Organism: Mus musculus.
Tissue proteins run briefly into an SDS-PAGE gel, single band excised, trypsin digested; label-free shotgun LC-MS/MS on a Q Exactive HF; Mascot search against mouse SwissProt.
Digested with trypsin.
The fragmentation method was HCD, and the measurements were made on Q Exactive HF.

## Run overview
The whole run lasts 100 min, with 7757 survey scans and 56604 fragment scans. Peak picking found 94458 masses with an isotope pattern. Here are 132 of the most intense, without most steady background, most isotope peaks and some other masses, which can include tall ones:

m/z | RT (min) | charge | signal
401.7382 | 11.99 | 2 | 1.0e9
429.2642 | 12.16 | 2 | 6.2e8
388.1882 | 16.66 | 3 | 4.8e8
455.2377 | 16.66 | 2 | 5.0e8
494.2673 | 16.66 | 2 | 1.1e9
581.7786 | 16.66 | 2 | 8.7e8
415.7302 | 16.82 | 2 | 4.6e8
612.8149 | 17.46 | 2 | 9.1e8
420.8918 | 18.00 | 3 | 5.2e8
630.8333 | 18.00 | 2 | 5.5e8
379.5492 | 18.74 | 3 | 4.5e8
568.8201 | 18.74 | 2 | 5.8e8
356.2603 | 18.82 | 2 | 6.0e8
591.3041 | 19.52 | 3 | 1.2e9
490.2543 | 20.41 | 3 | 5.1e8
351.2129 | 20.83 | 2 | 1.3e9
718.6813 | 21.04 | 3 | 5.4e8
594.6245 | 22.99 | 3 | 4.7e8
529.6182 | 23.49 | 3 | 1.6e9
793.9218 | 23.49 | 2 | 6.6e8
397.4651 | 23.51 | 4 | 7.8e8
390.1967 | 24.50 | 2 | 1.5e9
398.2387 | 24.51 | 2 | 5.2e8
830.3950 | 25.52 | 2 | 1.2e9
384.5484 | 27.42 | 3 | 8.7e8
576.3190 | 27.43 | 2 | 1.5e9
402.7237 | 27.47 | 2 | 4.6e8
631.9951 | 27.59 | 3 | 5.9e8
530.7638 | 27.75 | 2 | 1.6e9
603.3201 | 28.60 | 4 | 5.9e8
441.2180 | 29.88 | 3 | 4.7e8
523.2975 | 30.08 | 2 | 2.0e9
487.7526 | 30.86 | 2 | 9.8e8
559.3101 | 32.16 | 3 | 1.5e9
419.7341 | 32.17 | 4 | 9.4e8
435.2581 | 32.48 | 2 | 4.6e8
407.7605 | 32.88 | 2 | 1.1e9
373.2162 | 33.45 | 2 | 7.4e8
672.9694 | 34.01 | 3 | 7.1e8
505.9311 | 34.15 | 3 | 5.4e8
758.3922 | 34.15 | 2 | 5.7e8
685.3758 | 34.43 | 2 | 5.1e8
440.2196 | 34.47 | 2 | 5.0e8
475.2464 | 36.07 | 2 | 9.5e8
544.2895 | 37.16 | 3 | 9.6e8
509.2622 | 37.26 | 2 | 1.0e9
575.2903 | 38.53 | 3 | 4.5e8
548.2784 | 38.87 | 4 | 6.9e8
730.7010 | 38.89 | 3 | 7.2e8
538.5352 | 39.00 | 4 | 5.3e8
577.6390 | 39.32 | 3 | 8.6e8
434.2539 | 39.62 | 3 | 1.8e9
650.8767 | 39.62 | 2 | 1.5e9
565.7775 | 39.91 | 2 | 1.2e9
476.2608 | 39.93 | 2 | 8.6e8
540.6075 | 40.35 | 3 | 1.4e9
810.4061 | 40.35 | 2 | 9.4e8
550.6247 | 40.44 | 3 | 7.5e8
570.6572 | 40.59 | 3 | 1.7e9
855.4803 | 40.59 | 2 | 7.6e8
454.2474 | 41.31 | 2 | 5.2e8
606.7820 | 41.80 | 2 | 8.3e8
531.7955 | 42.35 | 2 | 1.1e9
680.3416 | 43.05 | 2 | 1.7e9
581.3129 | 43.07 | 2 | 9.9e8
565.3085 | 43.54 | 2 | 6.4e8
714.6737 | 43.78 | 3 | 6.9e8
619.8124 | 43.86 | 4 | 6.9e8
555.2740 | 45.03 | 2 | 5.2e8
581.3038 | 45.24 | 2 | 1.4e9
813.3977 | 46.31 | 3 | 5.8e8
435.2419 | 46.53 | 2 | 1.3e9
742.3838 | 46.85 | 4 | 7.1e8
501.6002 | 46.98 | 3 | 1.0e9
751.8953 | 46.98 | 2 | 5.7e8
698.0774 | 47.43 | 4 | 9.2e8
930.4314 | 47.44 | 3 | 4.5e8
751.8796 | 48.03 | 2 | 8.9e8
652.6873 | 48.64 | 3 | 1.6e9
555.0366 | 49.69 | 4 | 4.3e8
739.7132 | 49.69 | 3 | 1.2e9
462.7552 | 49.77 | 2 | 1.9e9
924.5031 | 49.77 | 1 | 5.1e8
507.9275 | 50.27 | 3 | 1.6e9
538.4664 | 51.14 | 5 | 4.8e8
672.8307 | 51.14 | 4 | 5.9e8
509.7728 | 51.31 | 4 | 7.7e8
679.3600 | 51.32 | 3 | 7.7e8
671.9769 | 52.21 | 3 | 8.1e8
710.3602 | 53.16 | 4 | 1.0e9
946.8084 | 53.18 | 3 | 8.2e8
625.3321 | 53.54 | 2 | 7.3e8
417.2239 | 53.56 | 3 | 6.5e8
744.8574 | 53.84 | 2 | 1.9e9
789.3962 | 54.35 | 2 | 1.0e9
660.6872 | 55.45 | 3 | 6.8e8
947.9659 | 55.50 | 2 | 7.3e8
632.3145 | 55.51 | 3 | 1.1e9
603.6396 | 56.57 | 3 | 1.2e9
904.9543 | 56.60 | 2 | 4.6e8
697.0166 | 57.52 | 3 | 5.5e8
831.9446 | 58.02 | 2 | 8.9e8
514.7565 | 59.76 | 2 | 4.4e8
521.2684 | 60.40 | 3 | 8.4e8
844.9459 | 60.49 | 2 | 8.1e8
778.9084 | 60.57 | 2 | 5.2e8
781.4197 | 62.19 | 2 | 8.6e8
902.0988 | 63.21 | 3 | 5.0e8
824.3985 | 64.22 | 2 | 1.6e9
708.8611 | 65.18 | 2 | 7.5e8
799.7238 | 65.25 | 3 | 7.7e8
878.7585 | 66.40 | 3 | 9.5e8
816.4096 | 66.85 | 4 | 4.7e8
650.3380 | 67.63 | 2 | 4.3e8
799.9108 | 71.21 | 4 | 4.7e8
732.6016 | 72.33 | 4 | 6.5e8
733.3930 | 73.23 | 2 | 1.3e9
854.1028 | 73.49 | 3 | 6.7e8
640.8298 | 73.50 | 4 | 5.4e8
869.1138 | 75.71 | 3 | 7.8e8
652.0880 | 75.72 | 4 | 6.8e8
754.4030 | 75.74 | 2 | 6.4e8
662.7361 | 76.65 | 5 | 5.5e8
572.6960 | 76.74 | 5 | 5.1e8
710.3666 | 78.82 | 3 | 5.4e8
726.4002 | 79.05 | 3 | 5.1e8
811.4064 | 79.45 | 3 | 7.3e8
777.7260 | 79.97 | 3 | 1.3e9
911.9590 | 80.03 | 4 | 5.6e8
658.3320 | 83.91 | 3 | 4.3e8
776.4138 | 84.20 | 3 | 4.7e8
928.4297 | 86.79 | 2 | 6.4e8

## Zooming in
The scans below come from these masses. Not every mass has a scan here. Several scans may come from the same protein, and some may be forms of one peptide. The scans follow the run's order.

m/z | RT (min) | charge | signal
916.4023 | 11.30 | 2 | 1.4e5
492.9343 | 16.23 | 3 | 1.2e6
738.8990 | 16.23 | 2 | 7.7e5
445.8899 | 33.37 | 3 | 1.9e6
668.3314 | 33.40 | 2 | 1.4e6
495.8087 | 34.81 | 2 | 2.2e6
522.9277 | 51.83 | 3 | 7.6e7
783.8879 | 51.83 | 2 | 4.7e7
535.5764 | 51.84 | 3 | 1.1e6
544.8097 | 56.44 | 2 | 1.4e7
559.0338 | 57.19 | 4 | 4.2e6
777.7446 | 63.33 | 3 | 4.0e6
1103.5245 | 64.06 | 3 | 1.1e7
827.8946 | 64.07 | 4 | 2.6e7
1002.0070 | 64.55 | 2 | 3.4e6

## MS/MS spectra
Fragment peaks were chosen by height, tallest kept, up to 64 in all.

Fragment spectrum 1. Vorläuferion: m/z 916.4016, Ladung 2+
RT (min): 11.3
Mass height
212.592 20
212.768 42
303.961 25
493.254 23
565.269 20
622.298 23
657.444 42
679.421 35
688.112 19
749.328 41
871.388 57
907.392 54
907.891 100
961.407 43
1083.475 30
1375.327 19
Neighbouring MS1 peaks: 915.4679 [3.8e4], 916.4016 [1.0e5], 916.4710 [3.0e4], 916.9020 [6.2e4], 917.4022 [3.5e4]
Interpretation: QREEQAEPDGTEEADK
Estimated confidence: 60%
Source protein: Myosin-7 (Myh7, Q91Z83), if the peptide is right
Assigned peaks: 749.328 y7, 871.388 b7, 907.392 parent-H2O++, 907.891 parent-NH3++, 961.407 y9, 1083.475 b9

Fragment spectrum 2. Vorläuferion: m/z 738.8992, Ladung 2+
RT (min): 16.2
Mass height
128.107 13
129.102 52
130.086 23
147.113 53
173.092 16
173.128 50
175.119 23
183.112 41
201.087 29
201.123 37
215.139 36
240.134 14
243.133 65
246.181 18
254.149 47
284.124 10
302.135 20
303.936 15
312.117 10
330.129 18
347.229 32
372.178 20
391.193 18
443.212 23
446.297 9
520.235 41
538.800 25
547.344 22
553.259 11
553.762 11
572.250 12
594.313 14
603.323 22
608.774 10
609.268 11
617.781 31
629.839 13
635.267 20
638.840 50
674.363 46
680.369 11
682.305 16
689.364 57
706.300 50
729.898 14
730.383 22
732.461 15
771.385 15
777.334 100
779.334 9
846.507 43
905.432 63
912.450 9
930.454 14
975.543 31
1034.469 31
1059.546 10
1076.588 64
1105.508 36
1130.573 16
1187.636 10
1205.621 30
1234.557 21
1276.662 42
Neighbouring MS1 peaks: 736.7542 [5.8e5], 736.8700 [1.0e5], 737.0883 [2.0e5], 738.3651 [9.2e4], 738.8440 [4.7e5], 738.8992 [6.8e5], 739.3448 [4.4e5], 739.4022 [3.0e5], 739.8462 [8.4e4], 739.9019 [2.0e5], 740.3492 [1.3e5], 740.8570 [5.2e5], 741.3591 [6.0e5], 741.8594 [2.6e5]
Interpretation: VTAETENGKTVTVK
Estimated confidence: 99%
Source protein: Myosin-7 (Myh7, Q91Z83)
Assigned peaks: 129.102 y1-H2O, 130.086 y1-NH3, 147.113 y1, 173.092 internal-TA, 173.128 a2, 183.112 b2-H2O, 201.087 internal-AE, 201.123 b2, 246.181 y2, 254.149 b3-H2O, 284.124 internal-TAE-H2O, 302.135 internal-TAE, 347.229 y3, 446.297 y4, 538.800 y10++, 547.344 y5, 594.313 y11-H2O++, 603.323 y11++, 629.839 y12-H2O++, 638.840 y12++, 689.364 y13++, 729.898 parent-H2O++, 730.383 parent-NH3++, 732.461 y7, 846.507 y8, 912.450 b9-H2O, 930.454 b9, 975.543 y9, 1076.588 y10, 1130.573 b11, 1187.636 y11-H2O, 1276.662 y12
Likely co-fragmented peptide: LEEAEKAADESER (2+), giving 175.119 y1, 243.133 b2, 372.178 b3, 391.193 y3, 443.212 b4, 520.235 y4, 635.267 y5, 706.300 y6, 771.385 b7, 777.334 y7, 905.432 y8, 1034.469 y9, 1105.508 y10, 1234.557 y11

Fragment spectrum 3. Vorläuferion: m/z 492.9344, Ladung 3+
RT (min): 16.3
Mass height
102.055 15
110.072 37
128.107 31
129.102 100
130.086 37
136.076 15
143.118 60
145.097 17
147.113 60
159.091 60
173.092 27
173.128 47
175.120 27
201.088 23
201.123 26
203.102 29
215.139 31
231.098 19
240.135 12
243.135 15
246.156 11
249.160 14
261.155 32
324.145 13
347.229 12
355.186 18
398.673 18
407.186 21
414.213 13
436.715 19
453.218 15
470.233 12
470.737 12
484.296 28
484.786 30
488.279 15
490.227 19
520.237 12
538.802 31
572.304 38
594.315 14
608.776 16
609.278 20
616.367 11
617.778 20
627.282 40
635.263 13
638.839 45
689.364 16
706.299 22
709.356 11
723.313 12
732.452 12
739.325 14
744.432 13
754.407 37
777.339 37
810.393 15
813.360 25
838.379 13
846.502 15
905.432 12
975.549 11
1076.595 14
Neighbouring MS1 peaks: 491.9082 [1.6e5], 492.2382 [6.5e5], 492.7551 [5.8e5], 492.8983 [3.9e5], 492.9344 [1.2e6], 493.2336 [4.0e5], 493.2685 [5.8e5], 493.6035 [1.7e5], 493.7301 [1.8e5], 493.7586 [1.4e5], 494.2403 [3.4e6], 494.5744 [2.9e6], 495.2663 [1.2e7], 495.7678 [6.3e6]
The same neutral mass as scan 2, in a different charge state and at about the same time. Shared peaks include scan 2's y3, y7, y8, y9, y10, y10++, y12++ and y13++.
Interpretation: VTAETENGKTVTVK
Estimated confidence: 99%
Source protein: Myosin-7 (Myh7, Q91Z83)
Assigned peaks: 102.055 immonium E, 129.102 y1-H2O, 130.086 y1-NH3, 147.113 y1, 173.128 a2, 201.123 b2, 215.139 y4-NH3++, 347.229 y3, 488.279 y9++, 538.802 y10++, 594.315 y11-H2O++, 638.839 y12++, 689.364 y13++, 732.452 y7, 846.502 y8, 975.549 y9, 1076.595 y10
Likely co-fragmented peptide: LEEAEKAADESER (3+), giving 175.120 y1, 243.135 b2, 520.237 y4, 635.263 y5, 706.299 y6, 777.339 y7, 905.432 y8

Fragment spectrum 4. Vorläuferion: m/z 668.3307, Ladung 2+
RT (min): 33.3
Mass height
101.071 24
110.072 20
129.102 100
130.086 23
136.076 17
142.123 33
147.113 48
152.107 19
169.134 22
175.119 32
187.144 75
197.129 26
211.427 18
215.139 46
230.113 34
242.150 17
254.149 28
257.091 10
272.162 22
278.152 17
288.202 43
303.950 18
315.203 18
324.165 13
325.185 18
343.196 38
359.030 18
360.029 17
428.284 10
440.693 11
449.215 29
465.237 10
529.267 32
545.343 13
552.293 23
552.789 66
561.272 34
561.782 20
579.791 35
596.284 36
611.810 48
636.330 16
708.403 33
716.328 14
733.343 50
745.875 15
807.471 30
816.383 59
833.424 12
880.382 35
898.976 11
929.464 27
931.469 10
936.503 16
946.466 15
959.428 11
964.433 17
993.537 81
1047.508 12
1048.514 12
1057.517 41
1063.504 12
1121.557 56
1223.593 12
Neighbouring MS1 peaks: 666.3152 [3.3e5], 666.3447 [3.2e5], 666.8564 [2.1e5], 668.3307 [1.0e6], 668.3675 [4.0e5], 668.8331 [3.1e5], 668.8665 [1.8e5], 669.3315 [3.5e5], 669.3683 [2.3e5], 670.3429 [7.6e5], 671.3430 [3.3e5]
Interpretation: LTGAIM[Oxidation]HFGNMK
Estimated confidence: 99%
Source protein: Myosin-7 (Myh7, Q91Z83)
Assigned peaks: 110.072 immonium H, 129.102 y1-H2O, 130.086 y1-NH3, 147.113 y1, 187.144 a2, 197.129 b2-H2O, 215.139 b2, 230.113 internal-TGA, 242.150 internal-GAI, 254.149 b3-H2O, 272.162 b3, 278.152 y2, 315.203 a4, 325.185 b4-H2O, 343.196 b4, 440.693 y7++, 449.215 y4, 529.267 y10-CH4SO++, 561.272 y10++, 596.284 y5, 636.330 parent-CH4SO++, 716.328 y6-NH3, 733.343 y6, 816.383 y7-CH4SO, 880.382 y7, 929.464 y8-CH4SO, 1057.517 y10-CH4SO
Likely co-fragmented peptide: LTQGEVYKELR (2+), giving 175.119 y1, 288.202 y2, 545.343 y4, 708.403 y5, 807.471 y6, 993.537 y8

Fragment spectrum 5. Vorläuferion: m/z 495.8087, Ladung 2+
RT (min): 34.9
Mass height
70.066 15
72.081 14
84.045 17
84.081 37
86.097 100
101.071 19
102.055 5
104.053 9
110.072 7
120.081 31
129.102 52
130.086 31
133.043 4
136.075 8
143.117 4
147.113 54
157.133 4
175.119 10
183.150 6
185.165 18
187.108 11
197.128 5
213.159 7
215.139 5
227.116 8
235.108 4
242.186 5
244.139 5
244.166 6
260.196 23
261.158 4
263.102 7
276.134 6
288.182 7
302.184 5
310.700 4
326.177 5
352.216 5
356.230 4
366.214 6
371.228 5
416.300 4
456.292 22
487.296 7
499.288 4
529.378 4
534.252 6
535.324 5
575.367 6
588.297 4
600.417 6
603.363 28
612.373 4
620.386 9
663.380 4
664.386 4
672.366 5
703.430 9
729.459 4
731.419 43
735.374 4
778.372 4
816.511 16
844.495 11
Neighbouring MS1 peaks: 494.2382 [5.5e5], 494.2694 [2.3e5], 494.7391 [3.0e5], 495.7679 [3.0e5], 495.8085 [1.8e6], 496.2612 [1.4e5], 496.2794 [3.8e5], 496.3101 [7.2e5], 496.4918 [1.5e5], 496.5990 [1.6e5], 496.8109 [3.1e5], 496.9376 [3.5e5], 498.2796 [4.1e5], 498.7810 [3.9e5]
Interpretation: SRVIFQLK
Estimated confidence: 99%
Source protein: Myosin-7 (Myh7, Q91Z83) (or a close relative)
Assigned peaks: 72.081 immonium V, 84.045 immonium Q-NH3, 84.081 immonium K-NH3, 86.097 immonium L/I, 101.071 immonium Q, 120.081 immonium F, 129.102 y1-H2O, 130.086 y1-NH3, 147.113 y1, 185.165 internal-VI-CO, 213.159 internal-VI, 227.116 b2-NH3, 242.186 y2-H2O, 244.139 b2, 260.196 y2, 261.158 internal-IF, 276.134 internal-FQ, 302.184 b5++, 366.214 b6++, 371.228 y3-NH3, 456.292 b4, 487.296 parent-NH3++, 535.324 y4, 575.367 a5, 603.363 b5, 731.419 b6

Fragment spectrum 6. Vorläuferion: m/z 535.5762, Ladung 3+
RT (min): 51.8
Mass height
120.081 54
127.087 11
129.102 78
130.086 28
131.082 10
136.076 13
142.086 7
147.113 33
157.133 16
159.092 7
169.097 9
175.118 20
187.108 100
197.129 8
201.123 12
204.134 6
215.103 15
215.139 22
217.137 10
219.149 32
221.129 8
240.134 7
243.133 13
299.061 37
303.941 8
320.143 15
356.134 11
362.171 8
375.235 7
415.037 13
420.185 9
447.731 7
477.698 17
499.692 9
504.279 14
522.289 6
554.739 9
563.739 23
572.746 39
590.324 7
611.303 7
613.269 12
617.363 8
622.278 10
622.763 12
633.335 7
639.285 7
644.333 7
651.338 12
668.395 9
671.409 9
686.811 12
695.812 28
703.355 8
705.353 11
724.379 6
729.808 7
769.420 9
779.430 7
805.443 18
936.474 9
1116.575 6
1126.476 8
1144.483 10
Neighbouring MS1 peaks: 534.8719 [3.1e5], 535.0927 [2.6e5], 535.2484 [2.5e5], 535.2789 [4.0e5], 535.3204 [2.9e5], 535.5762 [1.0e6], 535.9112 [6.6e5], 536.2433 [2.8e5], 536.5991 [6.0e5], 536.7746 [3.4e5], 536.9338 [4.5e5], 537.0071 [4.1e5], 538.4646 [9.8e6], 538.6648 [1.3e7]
Interpretation: DVFVPDDKEEFVK with a calcium ion in place of two protons (+37.947 Da); the site is not settled
Estimated confidence: 90%
Source protein: Myosin-7 (Myh7, Q91Z83)
Assigned peaks: 120.081 immonium F, 129.102 y1-H2O, 130.086 y1-NH3, 147.113 y1, 187.108 a2, 197.129 y3++, 215.103 b2, 362.171 b3, 447.731 y7++, 477.698 b8++, 504.279 y4-H2O, 522.289 y4, 563.739 y9-H2O++, 572.746 y9++, 613.269 y10-H2O++, 622.278 y10++, 651.338 y5, 686.811 y11-H2O++, 695.812 y11++, 729.808 b12++, 779.430 y6, 1126.476 y9-H2O, 1144.483 y9

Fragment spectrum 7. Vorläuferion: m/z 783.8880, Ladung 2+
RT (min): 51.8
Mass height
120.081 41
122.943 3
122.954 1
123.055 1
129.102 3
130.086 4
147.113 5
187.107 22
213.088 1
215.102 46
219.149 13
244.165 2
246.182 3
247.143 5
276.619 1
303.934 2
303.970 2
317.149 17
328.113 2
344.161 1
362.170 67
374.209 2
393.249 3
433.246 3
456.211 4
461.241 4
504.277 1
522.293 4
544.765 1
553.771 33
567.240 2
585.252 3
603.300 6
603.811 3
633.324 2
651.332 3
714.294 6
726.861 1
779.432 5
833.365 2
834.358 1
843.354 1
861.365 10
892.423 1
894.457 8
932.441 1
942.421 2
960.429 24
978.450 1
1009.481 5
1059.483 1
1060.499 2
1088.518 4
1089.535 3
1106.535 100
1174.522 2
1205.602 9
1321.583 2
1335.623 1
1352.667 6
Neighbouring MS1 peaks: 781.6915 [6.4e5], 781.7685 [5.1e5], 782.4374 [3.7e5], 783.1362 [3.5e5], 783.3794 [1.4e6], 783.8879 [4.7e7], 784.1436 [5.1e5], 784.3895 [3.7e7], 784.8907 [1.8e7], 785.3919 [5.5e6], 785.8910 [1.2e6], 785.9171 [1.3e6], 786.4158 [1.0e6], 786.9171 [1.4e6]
Compared with scan 6, this peptide measures about 37.95 Da lighter. The peaks in common include scan 6's b2, b3, y1, y4, y5 and y6. Shifted by that mass, divided by the ion's charge: that scan's y9 to 1106.535, y9++ to 553.771, y10++ to 603.300.
Interpretation: DVFVPDDKEEFVK
Estimated confidence: 99%
Source protein: Myosin-7 (Myh7, Q91Z83)
Assigned peaks: 120.081 immonium F, 129.102 y1-H2O, 130.086 y1-NH3, 147.113 y1, 187.107 a2, 213.088 internal-PD, 215.102 b2, 219.149 internal-VF-CO, 246.182 y2, 247.143 internal-VF, 328.113 internal-PDD, 344.161 b3-H2O, 362.170 b3, 393.249 y3, 433.246 a4, 456.211 internal-PDDK, 461.241 b4, 504.277 y4-H2O, 522.293 y4, 544.765 y9-H2O++, 553.771 y9++, 585.252 internal-PDDKE, 603.300 y10++, 633.324 y5-H2O, 651.332 y5, 714.294 internal-PDDKEE, 779.432 y6, 894.457 y7, 1009.481 y8, 1088.518 y9-H2O, 1106.535 y9, 1174.522 b10, 1205.602 y10, 1321.583 b11, 1352.667 y11

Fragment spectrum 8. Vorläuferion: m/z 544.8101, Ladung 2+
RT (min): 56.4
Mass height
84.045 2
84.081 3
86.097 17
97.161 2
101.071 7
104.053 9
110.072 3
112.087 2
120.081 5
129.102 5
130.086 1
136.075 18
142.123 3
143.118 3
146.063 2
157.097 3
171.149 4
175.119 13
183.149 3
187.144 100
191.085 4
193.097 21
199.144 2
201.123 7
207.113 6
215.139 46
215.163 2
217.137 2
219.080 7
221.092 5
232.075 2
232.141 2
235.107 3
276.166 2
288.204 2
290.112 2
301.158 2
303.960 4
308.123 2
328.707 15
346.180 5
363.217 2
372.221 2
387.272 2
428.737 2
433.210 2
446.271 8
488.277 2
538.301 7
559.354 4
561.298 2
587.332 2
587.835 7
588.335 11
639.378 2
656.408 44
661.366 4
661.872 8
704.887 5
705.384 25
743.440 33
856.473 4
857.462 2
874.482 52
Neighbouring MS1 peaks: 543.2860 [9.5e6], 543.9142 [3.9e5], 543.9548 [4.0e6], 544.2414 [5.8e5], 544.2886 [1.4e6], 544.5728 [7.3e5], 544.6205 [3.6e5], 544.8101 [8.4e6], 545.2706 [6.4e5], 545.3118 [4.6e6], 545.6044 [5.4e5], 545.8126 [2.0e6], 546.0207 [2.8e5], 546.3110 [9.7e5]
Interpretation: TLMSPLGITR
Estimated confidence: 99%
Source protein: Alpha-1-antitrypsin 1-2 (Serpina1b, P22599) (or a close relative)
Assigned peaks: 86.097 immonium L/I, 104.053 immonium M, 112.087 immonium R-NH3, 175.119 y1, 187.144 a2, 191.085 internal-MS-CO, 215.139 b2, 219.080 internal-MS, 276.166 y2, 328.707 y6++, 346.180 b3, 363.217 y7-H2O++, 372.221 y7++, 428.737 y8-H2O++, 433.210 b4, 446.271 y4, 559.354 y5, 639.378 y6-NH3, 656.408 y6, 743.440 y7, 856.473 y8-H2O, 857.462 y8-NH3, 874.482 y8

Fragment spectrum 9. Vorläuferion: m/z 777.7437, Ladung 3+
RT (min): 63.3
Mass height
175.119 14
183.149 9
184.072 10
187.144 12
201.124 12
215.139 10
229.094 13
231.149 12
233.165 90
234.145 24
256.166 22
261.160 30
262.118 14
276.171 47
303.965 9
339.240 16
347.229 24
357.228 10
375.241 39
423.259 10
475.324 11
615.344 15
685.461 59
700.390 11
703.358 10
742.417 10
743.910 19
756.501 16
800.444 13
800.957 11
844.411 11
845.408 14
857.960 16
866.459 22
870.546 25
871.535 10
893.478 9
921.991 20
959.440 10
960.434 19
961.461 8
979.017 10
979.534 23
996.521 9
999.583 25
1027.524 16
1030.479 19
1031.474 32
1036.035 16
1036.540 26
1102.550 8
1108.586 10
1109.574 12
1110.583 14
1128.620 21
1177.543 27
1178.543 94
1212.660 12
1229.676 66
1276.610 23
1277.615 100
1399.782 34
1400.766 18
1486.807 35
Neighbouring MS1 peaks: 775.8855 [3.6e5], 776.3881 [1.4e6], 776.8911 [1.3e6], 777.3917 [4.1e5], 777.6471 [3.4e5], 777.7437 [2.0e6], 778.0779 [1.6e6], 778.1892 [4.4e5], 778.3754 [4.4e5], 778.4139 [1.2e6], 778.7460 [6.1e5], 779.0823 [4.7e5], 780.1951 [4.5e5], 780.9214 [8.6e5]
Interpretation: IFNNGADLSGITEENAPLKLSK
Estimated confidence: 99%
Source protein: Alpha-1-antitrypsin 1-2 (Serpina1b, P22599) (or a close relative)
Assigned peaks: 187.144 internal-IT-CO, 201.124 internal-LS, 215.139 internal-IT, 229.094 internal-NN, 233.165 a2, 234.145 y2, 261.160 b2, 262.118 internal-FN, 339.240 internal-PLK, 347.229 y3, 475.324 y4, 615.344 y11++, 685.461 y6, 700.390 y13++, 743.910 y14++, 756.501 y7, 800.444 y15++, 845.408 b8, 857.960 y16++, 870.546 y8, 893.478 y17++, 921.991 y18++, 979.017 y19++, 999.583 y9, 1027.524 y20-NH3++, 1036.035 y20++, 1036.540 y20++ isotope, 1102.550 b11, 1109.574 y21++, 1128.620 y10, 1212.660 y11-NH3, 1229.676 y11, 1399.782 y13, 1486.807 y14
Likely co-fragmented peptide: FKVFADYEEYIK (2+), giving 276.171 b2, 375.241 b3, 423.259 y3, 844.411 y6, 959.440 y7, 1030.479 y8, 1177.543 y9, 1276.610 y10

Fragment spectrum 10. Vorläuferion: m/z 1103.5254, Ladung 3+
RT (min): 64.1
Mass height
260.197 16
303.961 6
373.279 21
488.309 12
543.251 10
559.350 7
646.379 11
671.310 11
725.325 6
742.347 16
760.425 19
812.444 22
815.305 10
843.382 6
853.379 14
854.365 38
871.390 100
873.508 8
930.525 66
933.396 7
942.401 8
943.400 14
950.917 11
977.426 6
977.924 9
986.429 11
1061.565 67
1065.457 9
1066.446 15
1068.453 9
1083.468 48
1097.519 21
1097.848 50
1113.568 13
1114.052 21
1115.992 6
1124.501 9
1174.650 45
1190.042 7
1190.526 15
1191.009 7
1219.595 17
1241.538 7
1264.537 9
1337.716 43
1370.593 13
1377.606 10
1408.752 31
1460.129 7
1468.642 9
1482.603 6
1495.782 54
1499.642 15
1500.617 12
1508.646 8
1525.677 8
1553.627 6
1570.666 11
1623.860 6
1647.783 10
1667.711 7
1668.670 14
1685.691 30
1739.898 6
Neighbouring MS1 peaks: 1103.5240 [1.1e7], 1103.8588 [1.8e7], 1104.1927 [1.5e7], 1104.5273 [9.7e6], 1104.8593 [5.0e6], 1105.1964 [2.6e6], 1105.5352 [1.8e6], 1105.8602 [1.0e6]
Interpretation: QREEQAEPDGTEEADKSAYLMGLNSADLLK
Estimated confidence: 99%
Source protein: Myosin-7 (Myh7, Q91Z83)
Assigned peaks: 260.197 y2, 373.279 y3, 488.309 y4, 543.251 b4, 559.350 y5, 646.379 y6, 671.310 b5, 725.325 b6-NH3, 742.347 b6, 760.425 y7, 812.444 y15++, 853.379 b7-H2O, 854.365 b7-NH3, 871.390 b7, 873.508 y8, 930.525 y9, 942.401 b17-NH3++, 950.917 b17++, 977.426 b18-H2O++, 977.924 b18-NH3++, 986.429 b18++, 1061.565 y10, 1065.457 b9-H2O, 1066.446 b9-NH3, 1083.468 b9, 1097.519 parent-H2O+++, 1097.848 parent-NH3+++, 1113.568 y21++, 1115.992 b20-NH3++, 1124.501 b20++, 1174.650 y11, 1219.595 y23++, 1241.538 b11, 1337.716 y12, 1370.593 b12, 1408.752 y13, 1460.129 b27-NH3++, 1468.642 b27++, 1482.603 b13-NH3, 1495.782 y14, 1499.642 b13, 1553.627 b14-NH3, 1570.666 b14, 1623.860 y15, 1668.670 b15-NH3, 1685.691 b15

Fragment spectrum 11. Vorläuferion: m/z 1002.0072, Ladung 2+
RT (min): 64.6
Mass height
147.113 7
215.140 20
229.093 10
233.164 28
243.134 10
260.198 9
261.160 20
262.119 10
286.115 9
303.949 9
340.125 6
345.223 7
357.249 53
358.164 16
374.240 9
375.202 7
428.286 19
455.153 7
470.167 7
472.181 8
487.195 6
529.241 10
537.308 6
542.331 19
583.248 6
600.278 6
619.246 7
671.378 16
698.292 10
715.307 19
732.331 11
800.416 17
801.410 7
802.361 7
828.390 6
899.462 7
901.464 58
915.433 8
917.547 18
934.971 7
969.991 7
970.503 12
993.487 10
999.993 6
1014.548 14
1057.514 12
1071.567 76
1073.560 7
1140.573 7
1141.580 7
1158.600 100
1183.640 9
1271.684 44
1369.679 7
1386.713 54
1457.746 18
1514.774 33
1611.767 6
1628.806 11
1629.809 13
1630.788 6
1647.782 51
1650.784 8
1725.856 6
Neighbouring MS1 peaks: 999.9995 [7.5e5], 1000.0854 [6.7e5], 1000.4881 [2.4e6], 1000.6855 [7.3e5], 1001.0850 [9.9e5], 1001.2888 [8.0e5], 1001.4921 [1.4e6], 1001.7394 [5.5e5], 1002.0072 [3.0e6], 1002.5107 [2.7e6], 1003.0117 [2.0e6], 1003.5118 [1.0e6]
Compared with scan 9, this peptide measures about 328.21 Da lighter. Shared peaks include scan 9's b2. Shifted by that mass: that scan's y4 to 147.113 (y1 here), y6 to 357.249 (y3 here), y7 to 428.286 (y4 here), y8 to 542.331 (y5 here), y9 to 671.378 (y6 here).
Interpretation: IFNNGADLSGITEENAPLK
Estimated confidence: 99%
Source protein: Alpha-1-antitrypsin 1-2 (Serpina1b, P22599) (or a close relative)
Assigned peaks: 147.113 y1, 215.140 internal-IT, 229.093 internal-NN, 233.164 a2, 260.198 y2, 261.160 b2, 262.119 internal-FN, 286.115 internal-NNG, 357.249 y3, 375.202 b3, 428.286 y4, 529.241 b5-NH3, 542.331 y5, 600.278 b6-NH3, 671.378 y6, 715.307 b7-NH3, 732.331 b7, 800.416 y7, 828.390 b8-NH3, 901.464 y8, 993.487 parent-NH3++, 1014.548 y9, 1071.567 y10, 1141.580 y11-NH3, 1158.600 y11, 1271.684 y12, 1369.679 y13-NH3, 1386.713 y13, 1457.746 y14, 1514.774 y15, 1628.806 y16, 1629.809 y16 isotope

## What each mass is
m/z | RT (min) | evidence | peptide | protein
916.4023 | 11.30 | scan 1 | QREEQAEPDGTEEADK (uncertain) | Myh7, if the peptide is right
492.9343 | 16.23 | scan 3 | VTAETENGKTVTVK | Myh7
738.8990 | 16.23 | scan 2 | VTAETENGKTVTVK | Myh7
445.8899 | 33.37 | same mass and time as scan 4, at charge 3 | LTGAIM[Oxidation]HFGNMK | Myh7
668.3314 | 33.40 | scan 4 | LTGAIM[Oxidation]HFGNMK | Myh7
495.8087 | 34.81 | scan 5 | SRVIFQLK | Myh7 (or a close relative)
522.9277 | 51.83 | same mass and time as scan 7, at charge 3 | DVFVPDDKEEFVK | Myh7
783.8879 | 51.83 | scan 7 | DVFVPDDKEEFVK | Myh7
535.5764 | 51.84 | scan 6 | DVFVPDDKEEFVK with a calcium ion in place of two protons (+37.947 Da) (unlocalised) | Myh7
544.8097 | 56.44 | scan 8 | TLMSPLGITR | Serpina1b (or a close relative)
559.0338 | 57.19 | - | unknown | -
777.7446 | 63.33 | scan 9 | IFNNGADLSGITEENAPLKLSK | Serpina1b (or a close relative)
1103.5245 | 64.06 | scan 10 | QREEQAEPDGTEEADKSAYLMGLNSADLLK | Myh7
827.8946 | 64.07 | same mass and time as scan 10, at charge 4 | QREEQAEPDGTEEADKSAYLMGLNSADLLK | Myh7
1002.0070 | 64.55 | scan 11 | IFNNGADLSGITEENAPLK | Serpina1b (or a close relative)

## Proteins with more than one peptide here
- Scans 2, 3, 4, 5, 6, 7 and 10: 5 peptides of Myosin-7 (Myh7, Q91Z83). These scans cover residues 36-48, 59-72, 271-278, 352-363 and 368-397 of its 1935 residues. 1 of the peptides could also come from a close relative. Scan 1 may belong here too.
- Scans 8, 9 and 11: 3 peptides of Alpha-1-antitrypsin 1-2 (Serpina1b, P22599). These scans cover residues 319-350 of its 413 residues. Each could also come from a close relative.